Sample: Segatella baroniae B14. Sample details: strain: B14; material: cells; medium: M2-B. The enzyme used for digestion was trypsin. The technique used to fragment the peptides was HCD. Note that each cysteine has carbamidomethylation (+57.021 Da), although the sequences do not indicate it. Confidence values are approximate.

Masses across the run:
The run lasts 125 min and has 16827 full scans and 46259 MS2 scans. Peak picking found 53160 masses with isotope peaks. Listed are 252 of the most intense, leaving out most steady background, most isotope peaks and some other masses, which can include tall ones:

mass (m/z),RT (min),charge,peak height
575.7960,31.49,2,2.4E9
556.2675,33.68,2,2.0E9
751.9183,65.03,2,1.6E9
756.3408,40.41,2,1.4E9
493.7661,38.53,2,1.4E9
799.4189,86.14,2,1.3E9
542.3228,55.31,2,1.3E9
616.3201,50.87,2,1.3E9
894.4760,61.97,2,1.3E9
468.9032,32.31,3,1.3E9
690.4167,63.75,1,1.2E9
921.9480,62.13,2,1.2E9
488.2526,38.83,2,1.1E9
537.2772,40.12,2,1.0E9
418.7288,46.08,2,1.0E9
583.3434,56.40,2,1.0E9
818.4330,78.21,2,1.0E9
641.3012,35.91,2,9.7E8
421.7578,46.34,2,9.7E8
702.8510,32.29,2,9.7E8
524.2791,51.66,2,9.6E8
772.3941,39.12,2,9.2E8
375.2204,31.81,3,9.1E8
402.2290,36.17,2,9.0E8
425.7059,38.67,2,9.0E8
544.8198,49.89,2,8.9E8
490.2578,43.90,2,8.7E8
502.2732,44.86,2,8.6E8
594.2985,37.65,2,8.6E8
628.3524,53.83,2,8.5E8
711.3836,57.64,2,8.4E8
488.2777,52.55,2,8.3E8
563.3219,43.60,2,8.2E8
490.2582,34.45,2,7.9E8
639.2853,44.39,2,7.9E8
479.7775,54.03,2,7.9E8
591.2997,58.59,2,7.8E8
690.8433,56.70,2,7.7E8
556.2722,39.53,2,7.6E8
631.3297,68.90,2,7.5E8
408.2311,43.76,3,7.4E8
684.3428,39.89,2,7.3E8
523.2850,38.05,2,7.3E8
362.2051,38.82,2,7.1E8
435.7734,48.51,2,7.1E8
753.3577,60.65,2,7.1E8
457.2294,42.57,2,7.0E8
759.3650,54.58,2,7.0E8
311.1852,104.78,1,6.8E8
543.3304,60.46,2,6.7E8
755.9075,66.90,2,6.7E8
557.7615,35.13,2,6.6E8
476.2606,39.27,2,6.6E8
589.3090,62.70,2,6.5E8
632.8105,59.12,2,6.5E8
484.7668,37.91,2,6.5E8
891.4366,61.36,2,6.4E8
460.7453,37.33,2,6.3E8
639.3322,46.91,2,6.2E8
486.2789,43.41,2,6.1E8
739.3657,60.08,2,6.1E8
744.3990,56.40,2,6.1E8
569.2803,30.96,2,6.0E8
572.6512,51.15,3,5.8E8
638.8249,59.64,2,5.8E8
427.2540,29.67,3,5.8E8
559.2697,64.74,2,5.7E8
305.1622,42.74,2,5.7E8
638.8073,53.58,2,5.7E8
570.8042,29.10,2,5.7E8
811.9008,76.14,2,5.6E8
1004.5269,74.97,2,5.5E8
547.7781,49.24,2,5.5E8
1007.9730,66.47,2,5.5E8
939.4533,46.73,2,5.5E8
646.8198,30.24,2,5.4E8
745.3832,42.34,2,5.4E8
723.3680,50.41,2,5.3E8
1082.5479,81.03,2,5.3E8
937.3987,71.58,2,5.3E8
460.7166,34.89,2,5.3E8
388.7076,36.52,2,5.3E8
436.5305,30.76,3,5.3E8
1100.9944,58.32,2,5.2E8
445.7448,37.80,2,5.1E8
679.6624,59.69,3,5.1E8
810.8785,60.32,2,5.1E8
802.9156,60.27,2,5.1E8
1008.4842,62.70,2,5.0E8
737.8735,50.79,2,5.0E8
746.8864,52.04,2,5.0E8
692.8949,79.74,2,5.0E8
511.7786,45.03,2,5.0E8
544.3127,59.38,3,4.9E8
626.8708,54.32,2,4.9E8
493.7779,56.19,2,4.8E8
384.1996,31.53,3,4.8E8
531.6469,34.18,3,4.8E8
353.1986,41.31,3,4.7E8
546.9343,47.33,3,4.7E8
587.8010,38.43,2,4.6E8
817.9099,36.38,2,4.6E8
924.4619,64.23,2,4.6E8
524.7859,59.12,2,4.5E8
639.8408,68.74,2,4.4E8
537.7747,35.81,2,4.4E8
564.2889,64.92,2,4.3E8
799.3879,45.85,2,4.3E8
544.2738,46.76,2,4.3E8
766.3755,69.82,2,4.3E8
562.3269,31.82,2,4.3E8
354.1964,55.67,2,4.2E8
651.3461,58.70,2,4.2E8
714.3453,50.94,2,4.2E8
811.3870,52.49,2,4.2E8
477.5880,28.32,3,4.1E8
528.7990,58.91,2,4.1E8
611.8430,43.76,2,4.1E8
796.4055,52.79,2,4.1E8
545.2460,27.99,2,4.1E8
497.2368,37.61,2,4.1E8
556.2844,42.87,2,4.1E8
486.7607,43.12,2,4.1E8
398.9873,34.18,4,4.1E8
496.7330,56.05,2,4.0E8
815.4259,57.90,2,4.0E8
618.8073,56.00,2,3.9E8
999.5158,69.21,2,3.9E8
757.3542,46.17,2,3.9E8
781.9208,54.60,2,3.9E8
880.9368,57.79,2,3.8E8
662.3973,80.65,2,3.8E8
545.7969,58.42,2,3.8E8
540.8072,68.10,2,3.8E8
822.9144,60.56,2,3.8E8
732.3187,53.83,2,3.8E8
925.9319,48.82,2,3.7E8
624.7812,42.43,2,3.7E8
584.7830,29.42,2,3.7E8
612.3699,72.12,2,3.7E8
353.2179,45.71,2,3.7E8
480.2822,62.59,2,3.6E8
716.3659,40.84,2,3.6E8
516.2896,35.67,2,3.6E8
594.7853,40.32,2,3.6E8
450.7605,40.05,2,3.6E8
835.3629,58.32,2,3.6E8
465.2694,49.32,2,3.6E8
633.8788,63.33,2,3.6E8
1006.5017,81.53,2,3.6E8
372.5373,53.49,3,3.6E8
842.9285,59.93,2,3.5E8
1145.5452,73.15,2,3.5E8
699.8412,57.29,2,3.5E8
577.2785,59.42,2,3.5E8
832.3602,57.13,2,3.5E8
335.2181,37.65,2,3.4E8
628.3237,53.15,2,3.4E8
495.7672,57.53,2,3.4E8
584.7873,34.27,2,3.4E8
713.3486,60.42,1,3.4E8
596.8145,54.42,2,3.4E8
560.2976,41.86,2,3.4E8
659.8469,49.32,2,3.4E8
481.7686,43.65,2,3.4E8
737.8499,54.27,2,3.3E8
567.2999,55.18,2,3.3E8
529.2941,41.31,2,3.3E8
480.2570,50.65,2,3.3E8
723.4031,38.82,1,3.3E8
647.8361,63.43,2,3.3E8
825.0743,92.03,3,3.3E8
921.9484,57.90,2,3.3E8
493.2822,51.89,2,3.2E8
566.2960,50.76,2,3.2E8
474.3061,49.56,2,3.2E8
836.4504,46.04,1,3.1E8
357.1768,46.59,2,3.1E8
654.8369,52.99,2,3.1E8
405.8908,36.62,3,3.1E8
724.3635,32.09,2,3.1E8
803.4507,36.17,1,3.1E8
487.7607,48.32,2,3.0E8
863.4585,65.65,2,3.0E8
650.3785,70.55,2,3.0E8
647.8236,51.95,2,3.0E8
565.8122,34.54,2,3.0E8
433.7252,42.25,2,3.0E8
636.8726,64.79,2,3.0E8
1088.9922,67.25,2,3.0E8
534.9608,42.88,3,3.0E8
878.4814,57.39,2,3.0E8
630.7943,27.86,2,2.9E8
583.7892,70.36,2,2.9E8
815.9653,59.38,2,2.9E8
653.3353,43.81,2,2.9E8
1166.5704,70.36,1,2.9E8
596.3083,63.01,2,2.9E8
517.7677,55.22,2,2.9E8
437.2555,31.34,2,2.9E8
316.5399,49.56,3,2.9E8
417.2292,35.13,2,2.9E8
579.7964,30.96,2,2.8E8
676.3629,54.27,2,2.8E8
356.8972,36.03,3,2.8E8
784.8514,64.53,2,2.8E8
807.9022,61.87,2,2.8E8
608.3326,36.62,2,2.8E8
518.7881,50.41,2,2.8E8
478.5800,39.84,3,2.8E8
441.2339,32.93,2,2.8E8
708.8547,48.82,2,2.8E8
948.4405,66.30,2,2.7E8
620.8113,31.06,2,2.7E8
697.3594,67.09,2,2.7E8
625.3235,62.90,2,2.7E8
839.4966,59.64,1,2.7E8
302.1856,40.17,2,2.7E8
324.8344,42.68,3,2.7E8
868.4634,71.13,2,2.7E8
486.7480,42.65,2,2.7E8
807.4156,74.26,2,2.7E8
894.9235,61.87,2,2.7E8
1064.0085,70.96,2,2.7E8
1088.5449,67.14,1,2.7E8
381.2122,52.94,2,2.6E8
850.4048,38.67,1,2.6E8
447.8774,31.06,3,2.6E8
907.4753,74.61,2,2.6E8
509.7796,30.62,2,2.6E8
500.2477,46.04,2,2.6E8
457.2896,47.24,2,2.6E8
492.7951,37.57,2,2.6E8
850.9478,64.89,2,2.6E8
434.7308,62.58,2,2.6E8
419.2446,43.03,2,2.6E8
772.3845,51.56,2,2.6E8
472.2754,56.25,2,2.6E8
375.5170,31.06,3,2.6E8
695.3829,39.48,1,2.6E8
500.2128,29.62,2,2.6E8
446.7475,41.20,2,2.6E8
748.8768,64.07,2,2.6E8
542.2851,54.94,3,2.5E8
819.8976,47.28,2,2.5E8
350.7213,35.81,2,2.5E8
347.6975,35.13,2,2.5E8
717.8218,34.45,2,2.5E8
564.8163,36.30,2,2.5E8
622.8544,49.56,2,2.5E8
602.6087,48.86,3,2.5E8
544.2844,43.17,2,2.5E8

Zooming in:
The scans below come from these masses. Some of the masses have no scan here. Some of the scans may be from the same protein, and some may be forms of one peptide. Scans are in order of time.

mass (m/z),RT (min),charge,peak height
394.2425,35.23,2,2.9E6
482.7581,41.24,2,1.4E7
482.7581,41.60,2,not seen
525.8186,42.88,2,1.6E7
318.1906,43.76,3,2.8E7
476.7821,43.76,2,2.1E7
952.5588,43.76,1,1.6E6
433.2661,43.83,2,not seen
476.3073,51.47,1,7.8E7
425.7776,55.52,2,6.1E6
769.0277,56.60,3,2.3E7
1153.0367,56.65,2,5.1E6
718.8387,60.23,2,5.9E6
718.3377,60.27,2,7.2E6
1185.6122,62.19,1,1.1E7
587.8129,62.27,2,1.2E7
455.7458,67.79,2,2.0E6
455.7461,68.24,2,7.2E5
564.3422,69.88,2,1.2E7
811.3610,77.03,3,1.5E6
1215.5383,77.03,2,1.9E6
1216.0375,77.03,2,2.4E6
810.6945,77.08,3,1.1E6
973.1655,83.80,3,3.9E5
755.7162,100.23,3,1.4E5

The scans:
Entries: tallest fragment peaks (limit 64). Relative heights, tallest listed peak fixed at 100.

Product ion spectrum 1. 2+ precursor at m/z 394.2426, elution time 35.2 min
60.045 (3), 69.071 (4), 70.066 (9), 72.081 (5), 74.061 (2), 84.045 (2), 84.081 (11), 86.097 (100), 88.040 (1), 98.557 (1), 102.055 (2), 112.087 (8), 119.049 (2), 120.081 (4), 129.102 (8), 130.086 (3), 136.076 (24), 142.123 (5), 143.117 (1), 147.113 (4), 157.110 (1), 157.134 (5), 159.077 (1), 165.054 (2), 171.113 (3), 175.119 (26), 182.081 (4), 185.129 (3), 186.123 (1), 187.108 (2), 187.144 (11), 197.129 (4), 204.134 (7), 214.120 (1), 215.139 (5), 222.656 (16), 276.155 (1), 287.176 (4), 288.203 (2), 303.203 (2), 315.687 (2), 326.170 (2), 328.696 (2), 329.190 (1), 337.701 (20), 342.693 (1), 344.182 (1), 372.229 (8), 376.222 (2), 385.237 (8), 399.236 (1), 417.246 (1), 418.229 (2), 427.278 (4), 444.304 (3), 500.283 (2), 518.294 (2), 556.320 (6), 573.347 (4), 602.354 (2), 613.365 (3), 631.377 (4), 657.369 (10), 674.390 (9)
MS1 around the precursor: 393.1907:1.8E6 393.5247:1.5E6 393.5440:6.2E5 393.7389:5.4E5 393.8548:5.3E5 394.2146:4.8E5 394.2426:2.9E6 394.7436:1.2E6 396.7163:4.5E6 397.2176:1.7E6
Candidate: no peptide assigned

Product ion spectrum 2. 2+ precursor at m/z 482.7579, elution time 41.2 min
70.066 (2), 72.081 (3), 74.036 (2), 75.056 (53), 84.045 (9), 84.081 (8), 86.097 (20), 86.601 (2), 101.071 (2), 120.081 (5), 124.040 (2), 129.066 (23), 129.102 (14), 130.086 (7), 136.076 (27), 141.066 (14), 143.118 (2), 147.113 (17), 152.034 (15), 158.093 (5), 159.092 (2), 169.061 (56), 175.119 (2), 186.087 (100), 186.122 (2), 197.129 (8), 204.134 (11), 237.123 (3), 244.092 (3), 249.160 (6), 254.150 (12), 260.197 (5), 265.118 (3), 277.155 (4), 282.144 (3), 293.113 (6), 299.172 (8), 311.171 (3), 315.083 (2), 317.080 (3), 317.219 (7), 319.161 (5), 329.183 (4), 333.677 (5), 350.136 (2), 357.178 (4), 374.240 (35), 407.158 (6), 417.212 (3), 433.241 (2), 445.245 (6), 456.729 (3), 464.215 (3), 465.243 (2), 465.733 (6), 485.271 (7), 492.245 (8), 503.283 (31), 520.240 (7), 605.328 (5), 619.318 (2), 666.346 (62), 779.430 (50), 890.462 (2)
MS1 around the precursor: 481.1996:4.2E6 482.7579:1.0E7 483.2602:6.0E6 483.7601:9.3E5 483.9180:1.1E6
Candidate: GQLYEGGIK
Estimated probability: 99%
Protein: Arylsulfatase A (ASA) (Cerebroside-sulfatase) (PBR_2530, D8DYN5, Segatella baroniae)
Ions assigned:
- y1+, 147.11
- y2+, 260.20
- y3+, 317.22
- y4+, 374.24
- y5+, 503.28
- y6+, 666.35
- y6++, 333.68
- y7+, 779.43
- b2+, 186.09
- b3+, 299.17
- y1-H2O+, 129.10
- y1-NH3+, 130.09
- y5-H2O+, 485.27
- y8-NH3+, 890.46
- y8-H2O++, 445.25
- b2-NH3+, 169.06
- b3-NH3+, 282.14
- a2+, 158.09
- internal EGG, 244.09
- internal LY-CO, 249.16
- internal YE-CO, 265.12
- internal LY, 277.16
- internal YE, 293.11
- internal YEG, 350.14
- internal EGGI, 357.18
- internal YEGG, 407.16
- immonium E-H2O, 84.05
- immonium K-NH3, 84.08
- immonium L/I, 86.10
- immonium Q, 101.07
- immonium Y, 136.08

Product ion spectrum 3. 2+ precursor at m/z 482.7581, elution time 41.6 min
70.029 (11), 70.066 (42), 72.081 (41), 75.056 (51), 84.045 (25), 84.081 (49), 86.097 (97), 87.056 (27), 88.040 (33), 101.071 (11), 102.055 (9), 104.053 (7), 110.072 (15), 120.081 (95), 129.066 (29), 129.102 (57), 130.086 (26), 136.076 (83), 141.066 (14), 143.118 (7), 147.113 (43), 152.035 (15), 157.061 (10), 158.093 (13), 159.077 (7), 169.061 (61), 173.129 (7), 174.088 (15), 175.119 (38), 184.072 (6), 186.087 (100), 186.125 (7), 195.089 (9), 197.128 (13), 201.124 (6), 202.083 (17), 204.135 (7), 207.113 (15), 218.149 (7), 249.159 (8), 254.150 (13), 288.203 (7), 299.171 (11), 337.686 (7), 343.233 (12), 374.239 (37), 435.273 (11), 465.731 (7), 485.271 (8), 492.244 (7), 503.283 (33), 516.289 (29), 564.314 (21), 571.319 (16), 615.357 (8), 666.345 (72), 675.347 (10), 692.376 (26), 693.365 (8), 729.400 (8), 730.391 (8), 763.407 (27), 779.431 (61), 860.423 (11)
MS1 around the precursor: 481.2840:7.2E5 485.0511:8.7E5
Same precursor as scan 2 and at about the same time. Recurring here: that scan's b2+, b3+, y1+, y4+, y5+, y6+ and y7+.
Candidate: GQLYEGGIK
Estimated probability: 99%
Protein: Arylsulfatase A (ASA) (Cerebroside-sulfatase) (PBR_2530, D8DYN5, Segatella baroniae)
Ions assigned:
- y1+, 147.11
- y4+, 374.24
- y5+, 503.28
- y6+, 666.35
- y7+, 779.43
- b2+, 186.09
- b3+, 299.17
- y1-H2O+, 129.10
- y1-NH3+, 130.09
- y5-H2O+, 485.27
- b2-NH3+, 169.06
- a2+, 158.09
- immonium E-H2O, 84.05
- immonium K-NH3, 84.08
- immonium L/I, 86.10
- immonium Q, 101.07
- immonium E, 102.06
- immonium Y, 136.08

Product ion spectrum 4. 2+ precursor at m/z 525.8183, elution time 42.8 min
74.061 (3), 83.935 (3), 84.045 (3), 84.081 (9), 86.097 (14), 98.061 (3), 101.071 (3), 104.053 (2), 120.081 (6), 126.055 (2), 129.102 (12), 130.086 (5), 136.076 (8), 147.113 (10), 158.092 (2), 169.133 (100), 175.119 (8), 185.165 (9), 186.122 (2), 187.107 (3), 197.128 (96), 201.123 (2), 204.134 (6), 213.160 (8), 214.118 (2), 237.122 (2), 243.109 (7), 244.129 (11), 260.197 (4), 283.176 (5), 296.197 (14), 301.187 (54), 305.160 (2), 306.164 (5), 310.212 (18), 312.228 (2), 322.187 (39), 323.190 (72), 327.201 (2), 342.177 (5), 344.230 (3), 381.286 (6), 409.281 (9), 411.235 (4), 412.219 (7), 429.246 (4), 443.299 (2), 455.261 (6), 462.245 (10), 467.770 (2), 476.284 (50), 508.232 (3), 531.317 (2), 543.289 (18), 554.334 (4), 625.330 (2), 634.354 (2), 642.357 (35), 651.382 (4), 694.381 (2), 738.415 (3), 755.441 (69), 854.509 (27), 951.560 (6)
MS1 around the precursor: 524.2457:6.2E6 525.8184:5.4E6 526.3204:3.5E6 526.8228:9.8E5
Candidate: VPVIVNQPGK
Estimated probability: 99%
Protein: Arylsulfatase A (ASA) (Cerebroside-sulfatase) (PBR_2530, D8DYN5, Segatella baroniae)
Ions assigned:
- y1+, 147.11
- y2+, 204.13
- y3+, 301.19
- y4+, 429.25
- y5+, 543.29
- y6+, 642.36
- y7+, 755.44
- y8+, 854.51
- y9+, 951.56
- y9++, 476.28
- b2+, 197.13
- b3+, 296.20
- b4+, 409.28
- y1-H2O+, 129.10
- y1-NH3+, 130.09
- y2-H2O+, 186.12
- y2-NH3+, 187.11
- y3-H2O+, 283.18
- y4-H2O+, 411.24
- y4-NH3+, 412.22
- y6-NH3+, 625.33
- y7-NH3+, 738.42
- y9-NH3++, 467.77
- a2+, 169.13
- a4+, 381.29
- internal VI-CO, 185.17
- internal VI, 213.16
- internal VN, 214.12
- internal NQ, 243.11
- internal PVI, 310.21
- internal VIV, 312.23
- internal IVN, 327.20
- internal VNQ, 342.18
- internal IVNQ, 455.26
- internal PVIVNQ, 651.38
- immonium Q-NH3, 84.05
- immonium K-NH3, 84.08
- immonium L/I, 86.10
- immonium Q, 101.07

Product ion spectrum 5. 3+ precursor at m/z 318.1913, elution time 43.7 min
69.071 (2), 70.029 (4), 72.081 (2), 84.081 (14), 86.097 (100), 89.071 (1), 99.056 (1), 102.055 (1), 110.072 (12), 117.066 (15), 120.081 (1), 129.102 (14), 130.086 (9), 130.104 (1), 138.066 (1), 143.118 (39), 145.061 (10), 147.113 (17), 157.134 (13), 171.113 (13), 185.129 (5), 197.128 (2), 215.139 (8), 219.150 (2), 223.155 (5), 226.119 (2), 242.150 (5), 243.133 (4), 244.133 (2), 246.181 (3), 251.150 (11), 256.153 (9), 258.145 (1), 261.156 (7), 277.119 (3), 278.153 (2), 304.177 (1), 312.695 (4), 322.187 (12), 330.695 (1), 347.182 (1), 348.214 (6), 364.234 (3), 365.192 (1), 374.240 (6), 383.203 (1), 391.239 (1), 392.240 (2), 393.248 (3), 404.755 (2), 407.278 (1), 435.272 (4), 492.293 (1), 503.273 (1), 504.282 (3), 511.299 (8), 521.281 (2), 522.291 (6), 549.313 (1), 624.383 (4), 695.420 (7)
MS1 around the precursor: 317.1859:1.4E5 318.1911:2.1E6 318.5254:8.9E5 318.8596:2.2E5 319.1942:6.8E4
Candidate: SGLALHINK
Estimated probability: 99%
Protein: Small ribosomal subunit protein bS20 (rpsT, D8DUA5, Segatella baroniae)
Ions assigned:
- y1+, 147.11
- y2+, 261.16
- y3+, 374.24
- y4+, 511.30
- y4++, 256.15
- y5+, 624.38
- y5++, 312.70
- y6+, 695.42
- y6++, 348.21
- y7++, 404.76
- b2+, 145.06
- b3+, 258.15
- y1-H2O+, 129.10
- y1-NH3+, 130.09
- a2+, 117.07
- internal GL-CO, 143.12
- internal LA-CO, 157.13
- internal GL, 171.11
- internal LA, 185.13
- internal LH-CO, 223.16
- internal GLA, 242.15
- internal LH, 251.15
- internal ALH, 322.19
- internal LHI, 364.23
- internal HIN, 365.19
- internal LALH, 435.27
- immonium K-NH3, 84.08
- immonium L/I, 86.10
- immonium H, 110.07
- y1-H2O+ isotope, 130.10

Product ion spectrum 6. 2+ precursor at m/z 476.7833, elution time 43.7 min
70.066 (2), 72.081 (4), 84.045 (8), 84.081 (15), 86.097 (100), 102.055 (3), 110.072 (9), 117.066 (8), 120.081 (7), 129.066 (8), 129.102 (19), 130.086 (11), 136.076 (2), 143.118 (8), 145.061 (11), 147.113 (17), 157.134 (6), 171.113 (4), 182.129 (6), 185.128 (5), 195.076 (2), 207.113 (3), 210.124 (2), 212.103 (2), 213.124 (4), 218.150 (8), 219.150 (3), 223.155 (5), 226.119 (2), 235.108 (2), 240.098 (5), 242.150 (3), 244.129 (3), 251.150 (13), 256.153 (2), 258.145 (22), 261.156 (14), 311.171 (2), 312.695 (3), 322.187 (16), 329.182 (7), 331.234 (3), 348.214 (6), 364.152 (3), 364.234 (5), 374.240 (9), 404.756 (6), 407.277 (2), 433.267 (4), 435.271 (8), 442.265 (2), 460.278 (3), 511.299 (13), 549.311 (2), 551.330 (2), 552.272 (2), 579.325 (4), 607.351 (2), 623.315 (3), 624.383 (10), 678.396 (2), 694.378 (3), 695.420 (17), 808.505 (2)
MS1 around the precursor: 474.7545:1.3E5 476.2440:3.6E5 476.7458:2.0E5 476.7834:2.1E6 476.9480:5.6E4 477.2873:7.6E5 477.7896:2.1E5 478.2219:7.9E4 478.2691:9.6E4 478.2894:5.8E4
The same neutral mass as scan 5, in a different charge state and at about the same time. Shared peaks include that scan's y3+, y4+, y4++, y5+, y5++, y6+, y6++ and y7++.
Candidate: SGLALHINK
Estimated probability: 99%
Protein: Small ribosomal subunit protein bS20 (rpsT, D8DUA5, Segatella baroniae)
Ions assigned:
- y1+, 147.11
- y2+, 261.16
- y3+, 374.24
- y4+, 511.30
- y4++, 256.15
- y5+, 624.38
- y5++, 312.70
- y6+, 695.42
- y6++, 348.21
- y7+, 808.51
- y7++, 404.76
- y8++, 433.27
- b2+, 145.06
- b3+, 258.15
- b4+, 329.18
- b5+, 442.27
- b6+, 579.33
- y1-H2O+, 129.10
- y1-NH3+, 130.09
- y2-NH3+, 244.13
- y5-NH3+, 607.35
- y6-NH3+, 678.40
- b4-H2O+, 311.17
- a2+, 117.07
- a6+, 551.33
- internal GL-CO, 143.12
- internal LA-CO, 157.13
- internal GL, 171.11
- internal LA, 185.13
- internal LH-CO, 223.16
- internal GLA, 242.15
- internal LH, 251.15
- internal ALH, 322.19
- internal LHI, 364.23
- internal LALH, 435.27
- immonium K-NH3, 84.08
- immonium L/I, 86.10
- immonium H, 110.07

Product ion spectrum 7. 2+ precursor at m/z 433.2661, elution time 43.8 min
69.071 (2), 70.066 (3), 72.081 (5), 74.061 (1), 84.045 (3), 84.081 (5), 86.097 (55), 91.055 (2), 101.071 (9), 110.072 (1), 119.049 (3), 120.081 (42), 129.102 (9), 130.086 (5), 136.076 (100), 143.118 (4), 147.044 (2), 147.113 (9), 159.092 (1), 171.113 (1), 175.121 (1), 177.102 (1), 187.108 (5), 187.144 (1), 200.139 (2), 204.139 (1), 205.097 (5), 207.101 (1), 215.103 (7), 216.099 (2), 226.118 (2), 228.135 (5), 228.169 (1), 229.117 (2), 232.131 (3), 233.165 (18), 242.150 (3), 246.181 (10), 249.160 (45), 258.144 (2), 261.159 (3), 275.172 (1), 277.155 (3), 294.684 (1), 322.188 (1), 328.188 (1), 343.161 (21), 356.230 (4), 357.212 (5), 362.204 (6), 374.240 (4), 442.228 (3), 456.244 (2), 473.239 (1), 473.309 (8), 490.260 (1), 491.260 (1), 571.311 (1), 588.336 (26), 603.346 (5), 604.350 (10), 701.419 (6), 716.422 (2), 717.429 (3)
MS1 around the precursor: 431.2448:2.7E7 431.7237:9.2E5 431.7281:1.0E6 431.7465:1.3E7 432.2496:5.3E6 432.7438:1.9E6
Candidate: not identified

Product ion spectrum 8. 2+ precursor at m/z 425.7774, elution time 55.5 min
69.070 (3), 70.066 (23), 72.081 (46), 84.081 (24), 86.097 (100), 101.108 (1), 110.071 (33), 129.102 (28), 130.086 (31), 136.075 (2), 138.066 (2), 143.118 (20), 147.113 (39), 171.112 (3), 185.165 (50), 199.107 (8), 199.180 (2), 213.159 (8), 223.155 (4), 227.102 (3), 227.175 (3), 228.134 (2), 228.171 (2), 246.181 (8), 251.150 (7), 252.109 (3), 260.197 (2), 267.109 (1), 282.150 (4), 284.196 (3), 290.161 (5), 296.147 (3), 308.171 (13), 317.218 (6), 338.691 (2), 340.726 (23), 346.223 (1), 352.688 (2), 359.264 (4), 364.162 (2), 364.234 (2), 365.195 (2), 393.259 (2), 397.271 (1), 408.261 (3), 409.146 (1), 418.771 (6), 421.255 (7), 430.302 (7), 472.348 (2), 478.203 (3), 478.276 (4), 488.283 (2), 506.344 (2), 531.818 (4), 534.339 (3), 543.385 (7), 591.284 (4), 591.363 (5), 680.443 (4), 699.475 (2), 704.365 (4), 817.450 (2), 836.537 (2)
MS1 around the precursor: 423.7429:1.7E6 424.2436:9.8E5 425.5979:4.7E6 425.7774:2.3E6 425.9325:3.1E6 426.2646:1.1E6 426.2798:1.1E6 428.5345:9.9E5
Candidate: GLHLIGLK
Estimated probability: 99%
Protein: Nucleoside diphosphate kinase (PBR_1271, D8DTM0, Segatella baroniae)
Ions assigned:
- y1+, 147.11
- y2+, 260.20
- y3+, 317.22
- y4+, 430.30
- y5+, 543.39
- y6+, 680.44
- y6++, 340.73
- y7++, 397.27
- b2+, 171.11
- b3+, 308.17
- b4+, 421.26
- b5+, 534.34
- b6+, 591.36
- y1-H2O+, 129.10
- y1-NH3+, 130.09
- b3-H2O+, 290.16
- a2+, 143.12
- a4+, 393.26
- a5+, 506.34
- internal LI-CO, 199.18
- internal LH-CO, 223.16
- internal LI, 227.18
- internal LH, 251.15
- internal LIG, 284.20
- internal LHL, 364.23
- immonium K-NH3, 84.08
- immonium L/I, 86.10
- immonium K, 101.11
- immonium H, 110.07
Another precursor seems to contribute: VIPEHNLILVK, 3+, precursor 425.60. Ions: b2+ 213.16, y2+ 246.18, y3+ 359.26, y4+ 472.35, y6+ 699.48, y7+ 836.54

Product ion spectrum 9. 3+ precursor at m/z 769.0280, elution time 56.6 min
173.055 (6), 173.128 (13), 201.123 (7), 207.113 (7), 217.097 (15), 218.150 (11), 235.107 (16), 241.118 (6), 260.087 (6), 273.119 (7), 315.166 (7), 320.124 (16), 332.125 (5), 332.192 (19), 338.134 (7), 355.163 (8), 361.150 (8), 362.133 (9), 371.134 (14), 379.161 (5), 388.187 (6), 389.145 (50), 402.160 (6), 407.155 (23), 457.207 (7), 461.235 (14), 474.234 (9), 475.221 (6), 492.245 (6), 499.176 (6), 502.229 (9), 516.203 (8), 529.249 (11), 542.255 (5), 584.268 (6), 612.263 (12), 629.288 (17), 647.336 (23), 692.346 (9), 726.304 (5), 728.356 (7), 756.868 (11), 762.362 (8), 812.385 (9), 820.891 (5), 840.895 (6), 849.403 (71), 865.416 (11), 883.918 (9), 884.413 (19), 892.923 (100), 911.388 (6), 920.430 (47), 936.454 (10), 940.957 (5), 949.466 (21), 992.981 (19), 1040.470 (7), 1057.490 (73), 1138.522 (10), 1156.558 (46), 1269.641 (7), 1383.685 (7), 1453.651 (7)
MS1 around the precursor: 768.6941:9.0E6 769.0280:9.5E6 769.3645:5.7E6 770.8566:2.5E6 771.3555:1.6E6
Candidate: GDFSISGQENIVHASDSVENAK picked at isotope +1
Estimated probability: 99%
Protein: Nucleoside diphosphate kinase (PBR_1271, D8DTM0, Segatella baroniae)
Ions assigned:
- y2+, 218.15
- y3+, 332.19
- y4+, 461.24
- y6+, 647.34
- y7+, 762.36
- y9+, 920.43
- y10+, 1057.49
- y10++, 529.25
- y11+, 1156.56
- y12+, 1269.64
- y13+, 1383.69
- y13++, 692.35
- y14++, 756.87
- y15++, 820.89
- y17++, 892.92
- y18++, 949.47
- y19++, 992.98
- b2+, 173.06
- b3+, 320.12
- b4+, 407.16
- y2-NH3+, 201.12
- y3-NH3+, 315.17
- y10-NH3+, 1040.47
- y15-NH3++, 812.39
- y16-NH3++, 840.90
- y17-H2O++, 883.92
- y17-NH3++, 884.41
- y18-NH3++, 940.96
- b4-H2O+, 389.15
- b5-H2O+, 502.23
- a4+, 379.16
- internal FS-CO, 207.11
- internal FS-H2O, 217.10
- internal FS, 235.11
- internal SGQ, 273.12
- internal SGQE, 402.16

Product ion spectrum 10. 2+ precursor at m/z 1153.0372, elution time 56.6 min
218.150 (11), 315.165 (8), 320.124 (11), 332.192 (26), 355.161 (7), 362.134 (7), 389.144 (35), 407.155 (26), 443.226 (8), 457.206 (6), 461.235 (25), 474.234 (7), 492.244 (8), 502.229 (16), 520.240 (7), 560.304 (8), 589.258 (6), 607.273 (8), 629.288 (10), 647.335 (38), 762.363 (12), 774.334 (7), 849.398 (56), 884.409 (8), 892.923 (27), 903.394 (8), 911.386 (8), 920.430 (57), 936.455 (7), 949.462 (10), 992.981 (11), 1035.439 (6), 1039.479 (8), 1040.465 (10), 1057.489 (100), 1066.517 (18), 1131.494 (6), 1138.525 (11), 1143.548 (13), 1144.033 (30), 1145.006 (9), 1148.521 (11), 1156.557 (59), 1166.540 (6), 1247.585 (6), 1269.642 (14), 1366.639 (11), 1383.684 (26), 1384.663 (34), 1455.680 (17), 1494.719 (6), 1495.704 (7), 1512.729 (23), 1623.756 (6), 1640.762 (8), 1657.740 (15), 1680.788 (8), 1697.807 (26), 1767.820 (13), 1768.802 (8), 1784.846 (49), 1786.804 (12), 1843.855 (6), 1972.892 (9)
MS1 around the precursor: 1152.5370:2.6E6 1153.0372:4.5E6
Candidate: GDFSISGQENIVHASDSVENAK picked at isotope +1
Estimated probability: 99%
Protein: Nucleoside diphosphate kinase (PBR_1271, D8DTM0, Segatella baroniae)
Ions assigned:
- y2+, 218.15
- y3+, 332.19
- y4+, 461.24
- y5+, 560.30
- y6+, 647.34
- y7+, 762.36
- y8+, 849.40
- y9+, 920.43
- y10+, 1057.49
- y11+, 1156.56
- y12+, 1269.64
- y13+, 1383.68
- y14+, 1512.73
- y16+, 1697.81
- y17+, 1784.85
- y17++, 892.92
- y18++, 949.46
- y19++, 992.98
- y20++, 1066.52
- b3+, 320.12
- b4+, 407.16
- b5+, 520.24
- b6+, 607.27
- b10+, 1035.44
- b11+, 1148.52
- b12+, 1247.59
- b14+, 1455.68
- b16+, 1657.74
- b18+, 1843.86
- b19+, 1972.89
- y3-NH3+, 315.17
- y4-H2O+, 443.23
- y10-H2O+, 1039.48
- y10-NH3+, 1040.47
- y14-H2O+, 1494.72
- y14-NH3+, 1495.70
- y15-NH3+, 1623.76
- y16-NH3+, 1680.79
- y17-NH3+, 1767.82
- y17-NH3++, 884.41
- b4-H2O+, 389.14
- b5-H2O+, 502.23
- b6-H2O+, 589.26
- b8-H2O+, 774.33
- b11-NH3+, 1131.49
- b13-H2O+, 1366.64
- a5+, 492.24
- precursor-NH3++, 1144.03

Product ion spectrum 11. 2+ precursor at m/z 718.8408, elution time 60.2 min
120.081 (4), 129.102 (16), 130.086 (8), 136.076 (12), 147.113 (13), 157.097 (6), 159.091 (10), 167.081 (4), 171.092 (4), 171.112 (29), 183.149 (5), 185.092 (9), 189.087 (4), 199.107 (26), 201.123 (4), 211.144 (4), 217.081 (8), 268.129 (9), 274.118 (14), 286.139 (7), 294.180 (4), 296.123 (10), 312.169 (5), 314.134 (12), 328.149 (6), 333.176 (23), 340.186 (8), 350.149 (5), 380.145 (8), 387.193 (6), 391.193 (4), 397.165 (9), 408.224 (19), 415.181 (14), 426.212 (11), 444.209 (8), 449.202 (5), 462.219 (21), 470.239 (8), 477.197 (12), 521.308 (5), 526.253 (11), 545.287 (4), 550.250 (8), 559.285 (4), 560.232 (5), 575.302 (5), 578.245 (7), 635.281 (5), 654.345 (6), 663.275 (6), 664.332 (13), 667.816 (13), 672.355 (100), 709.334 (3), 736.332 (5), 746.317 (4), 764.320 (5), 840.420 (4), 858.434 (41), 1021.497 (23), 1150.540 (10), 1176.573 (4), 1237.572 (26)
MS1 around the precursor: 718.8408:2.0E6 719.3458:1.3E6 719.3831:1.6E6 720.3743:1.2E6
Candidate: TPSEYWPIEGEK picked at isotope +1
Estimated probability: 99%
Protein: Arylsulfatase A (ASA) (Cerebroside-sulfatase) (PBR_2530, D8DYN5, Segatella baroniae)
Ions assigned:
- y1+, 147.11
- y3+, 333.18
- y4+, 462.22
- y5+, 575.30
- y6+, 672.36
- y7+, 858.43
- y8+, 1021.50
- y9+, 1150.54
- y10+, 1237.57
- y11++, 667.82
- b2+, 199.11
- b3+, 286.14
- b4+, 415.18
- b5+, 578.25
- b6+, 764.32
- y1-H2O+, 129.10
- y1-NH3+, 130.09
- y4-H2O+, 444.21
- y6-H2O+, 654.35
- y7-H2O+, 840.42
- b3-H2O+, 268.13
- b5-H2O+, 560.23
- b6-H2O+, 746.32
- a2+, 171.11
- a5+, 550.25
- a6+, 736.33
- precursor-H2O++, 709.33
- internal PS-CO, 157.10
- internal PS-H2O, 167.08
- internal PI-CO, 183.15
- internal PS, 185.09
- internal SE-CO, 189.09
- internal PI, 211.14
- internal SE, 217.08
- internal PSE-H2O, 296.12
- internal PSE, 314.13
- internal PIE, 340.19
- internal YW, 350.15
- internal SEY, 380.15
- internal PSEY, 477.20
- internal PIEGE, 526.25
- internal PSEYW, 663.28
- immonium Y, 136.08
- immonium W, 159.09

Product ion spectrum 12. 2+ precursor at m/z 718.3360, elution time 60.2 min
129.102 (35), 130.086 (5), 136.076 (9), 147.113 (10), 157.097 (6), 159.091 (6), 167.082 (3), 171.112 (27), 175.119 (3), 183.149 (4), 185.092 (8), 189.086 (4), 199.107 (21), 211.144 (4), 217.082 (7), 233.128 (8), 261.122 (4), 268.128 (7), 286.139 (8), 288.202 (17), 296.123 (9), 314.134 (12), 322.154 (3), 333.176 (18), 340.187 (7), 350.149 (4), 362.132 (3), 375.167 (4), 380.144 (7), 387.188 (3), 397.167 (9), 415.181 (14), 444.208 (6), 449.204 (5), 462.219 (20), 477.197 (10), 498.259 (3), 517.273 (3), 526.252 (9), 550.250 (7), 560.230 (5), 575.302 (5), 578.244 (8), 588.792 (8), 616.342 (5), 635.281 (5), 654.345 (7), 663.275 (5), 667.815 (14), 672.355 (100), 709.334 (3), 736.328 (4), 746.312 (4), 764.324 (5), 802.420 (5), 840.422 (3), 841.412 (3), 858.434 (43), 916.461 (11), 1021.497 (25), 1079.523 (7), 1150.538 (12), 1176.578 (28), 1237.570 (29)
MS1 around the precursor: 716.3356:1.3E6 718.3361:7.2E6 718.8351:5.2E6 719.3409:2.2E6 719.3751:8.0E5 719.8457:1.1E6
Candidate: TPSEYWPIEGEK
Estimated probability: 90%
Protein: Arylsulfatase A (ASA) (Cerebroside-sulfatase) (PBR_2530, D8DYN5, Segatella baroniae)
Ions assigned:
- y1+, 147.11
- y3+, 333.18
- y4+, 462.22
- y5+, 575.30
- y6+, 672.36
- y7+, 858.43
- y8+, 1021.50
- y9+, 1150.54
- y10+, 1237.57
- y11++, 667.82
- b2+, 199.11
- b3+, 286.14
- b4+, 415.18
- b5+, 578.24
- b6+, 764.32
- y1-H2O+, 129.10
- y1-NH3+, 130.09
- y4-H2O+, 444.21
- y6-H2O+, 654.35
- y7-H2O+, 840.42
- y7-NH3+, 841.41
- b3-H2O+, 268.13
- b4-H2O+, 397.17
- b5-H2O+, 560.23
- b6-H2O+, 746.31
- a2+, 171.11
- a4+, 387.19
- a5+, 550.25
- a6+, 736.33
- precursor-H2O++, 709.33
- internal PS-CO, 157.10
- internal PS-H2O, 167.08
- internal PI-CO, 183.15
- internal PS, 185.09
- internal SE-CO, 189.09
- internal PI, 211.14
- internal SE, 217.08
- internal PSE-H2O, 296.12
- internal PSE, 314.13
- internal YW-CO, 322.15
- internal PIE, 340.19
- internal YW, 350.15
- internal SEY-H2O, 362.13
- internal SEY, 380.14
- internal PSEY, 477.20
- internal PIEGE, 526.25
- internal PSEYW, 663.28
- immonium Y, 136.08
- immonium W, 159.09

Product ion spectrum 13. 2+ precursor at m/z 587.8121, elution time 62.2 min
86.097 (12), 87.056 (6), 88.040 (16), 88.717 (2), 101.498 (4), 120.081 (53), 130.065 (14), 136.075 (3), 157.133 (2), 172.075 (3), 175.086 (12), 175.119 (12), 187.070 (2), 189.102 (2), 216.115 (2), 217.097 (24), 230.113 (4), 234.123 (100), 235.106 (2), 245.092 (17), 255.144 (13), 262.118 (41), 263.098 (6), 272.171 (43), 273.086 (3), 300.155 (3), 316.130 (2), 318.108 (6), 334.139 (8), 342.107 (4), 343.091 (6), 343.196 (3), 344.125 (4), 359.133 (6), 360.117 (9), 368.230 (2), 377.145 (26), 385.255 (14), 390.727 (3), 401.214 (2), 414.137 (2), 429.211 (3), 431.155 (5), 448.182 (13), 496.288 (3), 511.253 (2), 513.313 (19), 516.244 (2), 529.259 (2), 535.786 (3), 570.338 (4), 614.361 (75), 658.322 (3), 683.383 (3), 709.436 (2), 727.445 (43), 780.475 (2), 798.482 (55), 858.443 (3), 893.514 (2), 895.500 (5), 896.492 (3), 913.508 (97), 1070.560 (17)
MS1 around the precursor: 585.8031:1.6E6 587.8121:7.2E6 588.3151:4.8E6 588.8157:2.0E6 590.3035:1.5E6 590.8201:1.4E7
Candidate: no confident match

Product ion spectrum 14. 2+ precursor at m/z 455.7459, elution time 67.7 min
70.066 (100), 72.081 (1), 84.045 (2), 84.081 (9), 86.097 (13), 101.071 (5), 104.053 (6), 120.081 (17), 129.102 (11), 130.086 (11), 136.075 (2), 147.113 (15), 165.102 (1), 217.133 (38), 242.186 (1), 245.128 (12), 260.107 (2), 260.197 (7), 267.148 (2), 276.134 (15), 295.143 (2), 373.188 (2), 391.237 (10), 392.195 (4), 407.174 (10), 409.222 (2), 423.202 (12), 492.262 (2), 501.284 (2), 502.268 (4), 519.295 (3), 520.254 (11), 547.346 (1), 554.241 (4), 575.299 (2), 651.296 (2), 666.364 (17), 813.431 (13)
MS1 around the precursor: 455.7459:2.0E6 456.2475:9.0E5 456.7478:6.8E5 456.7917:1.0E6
Candidate: PFFQMLK
Estimated probability: 99%
Protein: Nucleoside diphosphate kinase (PBR_1271, D8DTM0, Segatella baroniae)
Ions assigned:
- y1+, 147.11
- y2+, 260.20
- y3+, 391.24
- y4+, 519.30
- y5+, 666.36
- y6+, 813.43
- b2+, 245.13
- b3+, 392.20
- b4+, 520.25
- b5+, 651.30
- y1-H2O+, 129.10
- y1-NH3+, 130.09
- y2-H2O+, 242.19
- y4-H2O+, 501.28
- y4-NH3+, 502.27
- a2+, 217.13
- a4+, 492.26
- internal QM, 260.11
- internal FF-CO, 267.15
- internal FQ, 276.13
- internal FF, 295.14
- internal QML, 373.19
- internal FQM, 407.17
- internal FFQ, 423.20
- internal FFQM, 554.24
- immonium P, 70.07
- immonium Q-NH3, 84.05
- immonium K-NH3, 84.08
- immonium L/I, 86.10
- immonium Q, 101.07
- immonium M, 104.05
- immonium F, 120.08

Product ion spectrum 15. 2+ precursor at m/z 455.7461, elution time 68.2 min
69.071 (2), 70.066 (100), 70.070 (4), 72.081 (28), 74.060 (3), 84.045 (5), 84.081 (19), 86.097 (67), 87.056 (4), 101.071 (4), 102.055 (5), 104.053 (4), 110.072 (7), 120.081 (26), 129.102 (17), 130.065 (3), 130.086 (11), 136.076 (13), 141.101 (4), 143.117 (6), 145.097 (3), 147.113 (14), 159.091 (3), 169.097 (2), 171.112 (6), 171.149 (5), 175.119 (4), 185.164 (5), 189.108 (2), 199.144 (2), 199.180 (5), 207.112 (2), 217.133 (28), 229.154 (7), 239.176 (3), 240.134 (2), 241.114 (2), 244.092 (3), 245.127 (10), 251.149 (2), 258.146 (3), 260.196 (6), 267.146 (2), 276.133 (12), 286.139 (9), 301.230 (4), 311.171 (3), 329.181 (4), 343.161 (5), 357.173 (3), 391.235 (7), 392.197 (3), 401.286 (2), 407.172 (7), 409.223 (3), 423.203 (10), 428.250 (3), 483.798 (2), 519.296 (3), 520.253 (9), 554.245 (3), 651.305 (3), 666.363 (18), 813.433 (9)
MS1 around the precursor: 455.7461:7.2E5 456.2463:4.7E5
The same precursor as scan 14 and at about the same time. Recurring here: that scan's b4+, b5+, y1+, y2+, y3+, y4+, y5+ and y6+.
Candidate: PFFQMLK
Estimated probability: 99%
Protein: Nucleoside diphosphate kinase (PBR_1271, D8DTM0, Segatella baroniae)
Ions assigned:
- y1+, 147.11
- y2+, 260.20
- y3+, 391.24
- y4+, 519.30
- y5+, 666.36
- y6+, 813.43
- b2+, 245.13
- b3+, 392.20
- b4+, 520.25
- b5+, 651.31
- y1-H2O+, 129.10
- y1-NH3+, 130.09
- a2+, 217.13
- internal FQ, 276.13
- internal FQM, 407.17
- internal FFQ, 423.20
- internal FFQM, 554.25
- immonium P, 70.07
- immonium Q-NH3, 84.05
- immonium K-NH3, 84.08
- immonium L/I, 86.10
- immonium Q, 101.07
- immonium M, 104.05
- immonium F, 120.08

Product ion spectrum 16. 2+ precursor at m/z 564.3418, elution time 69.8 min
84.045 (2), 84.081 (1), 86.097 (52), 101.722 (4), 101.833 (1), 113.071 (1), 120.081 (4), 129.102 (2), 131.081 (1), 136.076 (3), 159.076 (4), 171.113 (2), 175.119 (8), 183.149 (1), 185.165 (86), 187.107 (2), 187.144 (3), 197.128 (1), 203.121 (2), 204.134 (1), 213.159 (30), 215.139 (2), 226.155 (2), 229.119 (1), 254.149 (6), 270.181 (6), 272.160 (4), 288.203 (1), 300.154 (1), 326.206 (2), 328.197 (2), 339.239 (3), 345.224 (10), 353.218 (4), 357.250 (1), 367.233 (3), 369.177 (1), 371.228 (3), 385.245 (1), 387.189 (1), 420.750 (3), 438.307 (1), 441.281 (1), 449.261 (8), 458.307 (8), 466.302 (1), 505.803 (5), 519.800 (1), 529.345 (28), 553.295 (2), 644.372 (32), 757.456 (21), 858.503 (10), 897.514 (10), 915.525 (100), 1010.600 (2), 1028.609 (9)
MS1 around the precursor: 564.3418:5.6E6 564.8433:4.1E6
Candidate: VLGTLDALGLR
Estimated probability: 99%
Protein: Arylsulfatase A (ASA) (Cerebroside-sulfatase) (PBR_2530, D8DYN5, Segatella baroniae)
Ions assigned:
- y1+, 175.12
- y2+, 288.20
- y3+, 345.22
- y4+, 458.31
- y5+, 529.35
- y6+, 644.37
- y7+, 757.46
- y8+, 858.50
- y9+, 915.53
- y10+, 1028.61
- b2+, 213.16
- b3+, 270.18
- b4+, 371.23
- y3-NH3+, 328.20
- y4-NH3+, 441.28
- y8-H2O++, 420.75
- y9-H2O+, 897.51
- y9-H2O++, 449.26
- y10-H2O+, 1010.60
- y10-H2O++, 505.80
- b4-H2O+, 353.22
- b5-H2O+, 466.30
- a2+, 185.17
- internal GT-CO, 131.08
- internal GT, 159.08
- internal LG, 171.11
- internal TL-CO, 187.14
- internal TL-H2O, 197.13
- internal TL, 215.14
- internal LD, 229.12
- internal LGT-H2O, 254.15
- internal LGT, 272.16
- internal LDA, 300.15
- internal LGTL, 385.25
- internal GTLD, 387.19
- immonium L/I, 86.10

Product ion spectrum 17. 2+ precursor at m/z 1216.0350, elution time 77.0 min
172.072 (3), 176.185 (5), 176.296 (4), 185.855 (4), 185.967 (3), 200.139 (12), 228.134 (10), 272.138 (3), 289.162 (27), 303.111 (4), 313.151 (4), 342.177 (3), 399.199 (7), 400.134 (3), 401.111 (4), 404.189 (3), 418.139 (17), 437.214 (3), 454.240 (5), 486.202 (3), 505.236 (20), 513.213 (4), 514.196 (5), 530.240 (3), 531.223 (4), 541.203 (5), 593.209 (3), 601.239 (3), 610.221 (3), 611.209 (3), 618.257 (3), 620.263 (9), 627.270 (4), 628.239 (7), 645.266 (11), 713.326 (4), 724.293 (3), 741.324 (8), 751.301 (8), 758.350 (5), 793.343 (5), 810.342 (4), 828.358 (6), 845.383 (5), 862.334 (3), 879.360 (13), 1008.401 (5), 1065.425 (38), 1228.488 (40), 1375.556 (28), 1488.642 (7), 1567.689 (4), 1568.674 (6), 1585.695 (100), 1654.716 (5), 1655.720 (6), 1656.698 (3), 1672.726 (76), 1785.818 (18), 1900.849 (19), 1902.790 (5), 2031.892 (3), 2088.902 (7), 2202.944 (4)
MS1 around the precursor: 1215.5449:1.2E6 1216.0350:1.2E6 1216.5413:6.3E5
Candidate: NINGMDISPLFYGEQMDTDNR picked at isotope +1
Estimated probability: 99%
Protein: Arylsulfatase A (ASA) (Cerebroside-sulfatase) (PBR_2530, D8DYN5, Segatella baroniae)
Ions assigned:
- y2+, 289.16
- y3+, 404.19
- y4+, 505.24
- y5+, 620.26
- y6+, 751.30
- y7+, 879.36
- y8+, 1008.40
- y9+, 1065.43
- y10+, 1228.49
- y11+, 1375.56
- y12+, 1488.64
- y13+, 1585.70
- y14+, 1672.73
- y15+, 1785.82
- y16+, 1900.85
- y17+, 2031.89
- y18+, 2088.90
- y19+, 2202.94
- b2+, 228.13
- b3+, 342.18
- b4+, 399.20
- b5+, 530.24
- b6+, 645.27
- b7+, 758.35
- b8+, 845.38
- y2-NH3+, 272.14
- y7-NH3+, 862.33
- y13-H2O+, 1567.69
- y13-NH3+, 1568.67
- y14-H2O+, 1654.72
- b5-NH3+, 513.21
- b6-NH3+, 628.24
- b7-NH3+, 741.32
- b8-NH3+, 828.36
- a2+, 200.14
- internal NG, 172.07
- internal NGM, 303.11
- internal NGMD, 418.14
- y14-H2O+ isotope, 1655.72

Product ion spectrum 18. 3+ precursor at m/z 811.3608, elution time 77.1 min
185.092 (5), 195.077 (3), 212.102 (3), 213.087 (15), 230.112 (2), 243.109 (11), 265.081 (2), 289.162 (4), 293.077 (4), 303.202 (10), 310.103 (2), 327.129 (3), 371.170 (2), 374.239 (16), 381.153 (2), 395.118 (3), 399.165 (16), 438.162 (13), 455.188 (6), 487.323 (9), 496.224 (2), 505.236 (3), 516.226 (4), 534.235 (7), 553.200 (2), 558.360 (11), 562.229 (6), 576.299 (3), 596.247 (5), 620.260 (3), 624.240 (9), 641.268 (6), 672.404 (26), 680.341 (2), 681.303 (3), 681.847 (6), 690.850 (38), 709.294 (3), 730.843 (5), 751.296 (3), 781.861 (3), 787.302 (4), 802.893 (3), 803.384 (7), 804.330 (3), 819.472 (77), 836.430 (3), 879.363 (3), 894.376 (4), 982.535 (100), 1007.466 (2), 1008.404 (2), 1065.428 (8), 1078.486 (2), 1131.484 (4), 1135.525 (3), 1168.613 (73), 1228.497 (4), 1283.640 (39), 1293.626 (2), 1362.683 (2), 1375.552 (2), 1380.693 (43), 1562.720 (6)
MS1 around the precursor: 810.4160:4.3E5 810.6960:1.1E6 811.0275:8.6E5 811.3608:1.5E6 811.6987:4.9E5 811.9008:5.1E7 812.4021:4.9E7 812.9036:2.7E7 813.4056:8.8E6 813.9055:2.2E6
Candidate: NINGMDISPLFYGEQMDTDNR picked at isotope +2
Estimated probability: 50%
Could also be: NIN[Deamidated]GMDISPLFYGEQMDTDNR picked at isotope +1 (prob. 30%); another sequence or form (prob. 20%)
A deamidated peptide is hard to tell from a heavier isotope of the unmodified one.
Protein: Arylsulfatase A (ASA) (Cerebroside-sulfatase) (PBR_2530, D8DYN5, Segatella baroniae), if the peptide is right
Ions assigned (best match):
- y2+, 289.16
- y4+, 505.24
- y5+, 620.26
- y6+, 751.30
- y7+, 879.36
- y8+, 1008.40
- y9+, 1065.43
- y10+, 1228.50
- y11+, 1375.55

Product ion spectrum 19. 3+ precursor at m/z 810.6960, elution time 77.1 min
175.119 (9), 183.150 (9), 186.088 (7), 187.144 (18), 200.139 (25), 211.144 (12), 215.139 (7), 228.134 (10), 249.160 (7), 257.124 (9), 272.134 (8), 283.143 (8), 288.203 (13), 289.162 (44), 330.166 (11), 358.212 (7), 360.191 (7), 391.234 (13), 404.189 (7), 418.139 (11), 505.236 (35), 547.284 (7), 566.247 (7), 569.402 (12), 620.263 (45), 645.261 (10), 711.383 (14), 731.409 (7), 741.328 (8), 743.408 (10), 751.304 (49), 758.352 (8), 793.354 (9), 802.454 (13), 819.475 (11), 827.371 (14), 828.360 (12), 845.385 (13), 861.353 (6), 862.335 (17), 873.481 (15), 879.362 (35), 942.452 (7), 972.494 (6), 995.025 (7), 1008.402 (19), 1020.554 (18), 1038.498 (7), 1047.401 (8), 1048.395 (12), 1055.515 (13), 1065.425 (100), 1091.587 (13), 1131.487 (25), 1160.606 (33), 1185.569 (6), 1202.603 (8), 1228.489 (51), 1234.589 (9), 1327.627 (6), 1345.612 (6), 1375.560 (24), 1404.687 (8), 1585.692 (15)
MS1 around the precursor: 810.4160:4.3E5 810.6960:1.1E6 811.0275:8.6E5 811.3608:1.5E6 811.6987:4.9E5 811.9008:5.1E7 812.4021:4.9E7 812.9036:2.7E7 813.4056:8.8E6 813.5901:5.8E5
Candidate: NINGMDISPLFYGEQMDTDNR
Estimated probability: 99%
Protein: Arylsulfatase A (ASA) (Cerebroside-sulfatase) (PBR_2530, D8DYN5, Segatella baroniae)
Ions assigned:
- y1+, 175.12
- y2+, 289.16
- y3+, 404.19
- y4+, 505.24
- y5+, 620.26
- y6+, 751.30
- y7+, 879.36
- y8+, 1008.40
- y9+, 1065.43
- y10+, 1228.49
- y11+, 1375.56
- y13+, 1585.69
- y13++, 793.35
- b2+, 228.13
- b6+, 645.26
- b7+, 758.35
- b8+, 845.39
- b10+, 1055.52
- y2-NH3+, 272.13
- y7-H2O+, 861.35
- y7-NH3+, 862.34
- y9-NH3+, 1048.40
- b7-NH3+, 741.33
- b8-H2O+, 827.37
- b8-NH3+, 828.36
- b10-NH3+, 1038.50
- b11-NH3+, 1185.57
- a2+, 200.14
- internal PL-CO, 183.15
- internal PL, 211.14
- internal PLF, 358.21
- internal NGMD, 418.14

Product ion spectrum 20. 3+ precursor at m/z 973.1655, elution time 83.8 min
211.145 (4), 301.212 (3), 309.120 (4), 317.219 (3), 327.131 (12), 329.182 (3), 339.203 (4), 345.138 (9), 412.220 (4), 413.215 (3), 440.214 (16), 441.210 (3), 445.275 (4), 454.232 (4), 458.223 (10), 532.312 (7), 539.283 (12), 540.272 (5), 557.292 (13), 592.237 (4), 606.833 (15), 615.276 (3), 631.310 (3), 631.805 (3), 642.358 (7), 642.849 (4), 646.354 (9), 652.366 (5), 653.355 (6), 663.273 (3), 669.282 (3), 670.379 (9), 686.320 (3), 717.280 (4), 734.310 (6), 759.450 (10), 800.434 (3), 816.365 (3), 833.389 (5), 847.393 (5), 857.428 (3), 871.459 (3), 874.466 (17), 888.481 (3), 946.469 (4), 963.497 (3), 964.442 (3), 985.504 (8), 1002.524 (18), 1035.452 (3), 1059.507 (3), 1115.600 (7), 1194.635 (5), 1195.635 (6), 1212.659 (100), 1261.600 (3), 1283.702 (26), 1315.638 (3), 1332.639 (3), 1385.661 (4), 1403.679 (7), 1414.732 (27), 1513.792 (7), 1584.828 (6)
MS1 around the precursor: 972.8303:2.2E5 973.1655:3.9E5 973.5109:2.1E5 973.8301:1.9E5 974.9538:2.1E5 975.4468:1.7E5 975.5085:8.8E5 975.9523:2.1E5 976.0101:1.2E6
Candidate: ENTLVIFASDNGAAVMAPIQDLNSGAGLK picked at isotope +1
Estimated probability: 99%
Protein: Arylsulfatase A (ASA) (Cerebroside-sulfatase) (PBR_2530, D8DYN5, Segatella baroniae)
Ions assigned:
- y3+, 317.22
- y5+, 445.28
- y6+, 532.31
- y7+, 646.35
- y8+, 759.45
- y9+, 874.47
- y10+, 1002.52
- y11+, 1115.60
- y12+, 1212.66
- y12++, 606.83
- y13+, 1283.70
- y13++, 642.36
- y14+, 1414.73
- y15+, 1513.79
- y16+, 1584.83
- b3+, 345.14
- b4+, 458.22
- b5+, 557.29
- b6+, 670.38
- b8+, 888.48
- b12+, 1261.60
- b13+, 1332.64
- b14+, 1403.68
- y9-NH3+, 857.43
- y10-NH3+, 985.50
- y12-H2O+, 1194.64
- y12-NH3+, 1195.64
- b3-H2O+, 327.13
- b4-H2O+, 440.21
- b5-H2O+, 539.28
- b5-NH3+, 540.27
- b6-H2O+, 652.37
- b6-NH3+, 653.36
- b7-NH3+, 800.43
- b8-NH3+, 871.46
- b13-NH3+, 1315.64
- b14-H2O+, 1385.66
- internal PI, 211.15
- internal NTL, 329.18
- internal PIQ, 339.20
- internal PIQD, 454.23

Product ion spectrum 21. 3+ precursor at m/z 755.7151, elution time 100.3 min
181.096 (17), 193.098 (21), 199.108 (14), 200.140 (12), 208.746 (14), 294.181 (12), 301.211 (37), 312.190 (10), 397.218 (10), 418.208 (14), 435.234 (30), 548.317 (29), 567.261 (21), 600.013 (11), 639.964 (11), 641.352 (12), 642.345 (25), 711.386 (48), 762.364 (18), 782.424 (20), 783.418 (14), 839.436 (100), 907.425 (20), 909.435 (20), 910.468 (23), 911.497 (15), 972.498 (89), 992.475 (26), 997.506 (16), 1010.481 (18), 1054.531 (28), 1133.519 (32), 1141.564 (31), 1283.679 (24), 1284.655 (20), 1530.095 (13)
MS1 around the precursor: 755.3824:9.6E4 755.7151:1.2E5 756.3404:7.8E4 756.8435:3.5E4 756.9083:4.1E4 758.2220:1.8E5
Candidate: no peptide assigned

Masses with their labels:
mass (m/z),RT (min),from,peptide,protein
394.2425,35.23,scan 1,unknown,-
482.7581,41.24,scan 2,GQLYEGGIK,Arylsulfatase A (ASA) (Cerebroside-sulfatase) (D8DYN5)
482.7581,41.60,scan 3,GQLYEGGIK,Arylsulfatase A (ASA) (Cerebroside-sulfatase) (D8DYN5)
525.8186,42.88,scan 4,VPVIVNQPGK,Arylsulfatase A (ASA) (Cerebroside-sulfatase) (D8DYN5)
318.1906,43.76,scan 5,SGLALHINK,rpsT
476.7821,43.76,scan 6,SGLALHINK,rpsT
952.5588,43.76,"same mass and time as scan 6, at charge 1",SGLALHINK,rpsT
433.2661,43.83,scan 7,unknown,-
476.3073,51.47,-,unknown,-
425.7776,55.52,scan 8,GLHLIGLK,Nucleoside diphosphate kinase (D8DTM0)
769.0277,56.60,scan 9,GDFSISGQENIVHASDSVENAK picked at isotope +1,Nucleoside diphosphate kinase (D8DTM0)
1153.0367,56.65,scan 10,GDFSISGQENIVHASDSVENAK picked at isotope +1,Nucleoside diphosphate kinase (D8DTM0)
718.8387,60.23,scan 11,TPSEYWPIEGEK picked at isotope +1,Arylsulfatase A (ASA) (Cerebroside-sulfatase) (D8DYN5)
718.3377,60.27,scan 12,TPSEYWPIEGEK,Arylsulfatase A (ASA) (Cerebroside-sulfatase) (D8DYN5)
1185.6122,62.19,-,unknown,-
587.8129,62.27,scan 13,unknown,-
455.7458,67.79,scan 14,PFFQMLK,Nucleoside diphosphate kinase (D8DTM0)
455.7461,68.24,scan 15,PFFQMLK,Nucleoside diphosphate kinase (D8DTM0)
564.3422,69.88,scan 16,VLGTLDALGLR,Arylsulfatase A (ASA) (Cerebroside-sulfatase) (D8DYN5)
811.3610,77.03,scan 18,NINGMDISPLFYGEQMDTDNR picked at isotope +2 (uncertain),"Arylsulfatase A (ASA) (Cerebroside-sulfatase) (D8DYN5), if the peptide is right"
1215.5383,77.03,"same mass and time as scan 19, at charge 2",NINGMDISPLFYGEQMDTDNR,Arylsulfatase A (ASA) (Cerebroside-sulfatase) (D8DYN5)
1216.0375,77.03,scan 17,NINGMDISPLFYGEQMDTDNR picked at isotope +1,Arylsulfatase A (ASA) (Cerebroside-sulfatase) (D8DYN5)
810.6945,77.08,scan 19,NINGMDISPLFYGEQMDTDNR,Arylsulfatase A (ASA) (Cerebroside-sulfatase) (D8DYN5)
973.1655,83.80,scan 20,ENTLVIFASDNGAAVMAPIQDLNSGAGLK picked at isotope +1,Arylsulfatase A (ASA) (Cerebroside-sulfatase) (D8DYN5)
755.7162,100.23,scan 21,unknown,-

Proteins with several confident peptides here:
- Scans 2, 3, 4, 11, 12, 16, 17, 19 and 20: 6 peptides of Arylsulfatase A (ASA) (Cerebroside-sulfatase) (PBR_2530, D8DYN5, Segatella baroniae). These scans cover residues 280-319, 323-341, 373-393 and 457-468 of its 477 residues. Scan 18 may belong here too.
- Scans 8, 9, 10, 14 and 15: 3 peptides of Nucleoside diphosphate kinase (PBR_1271, D8DTM0, Segatella baroniae). These scans cover residues 29-36, 56-62 and 103-124 of its 153 residues.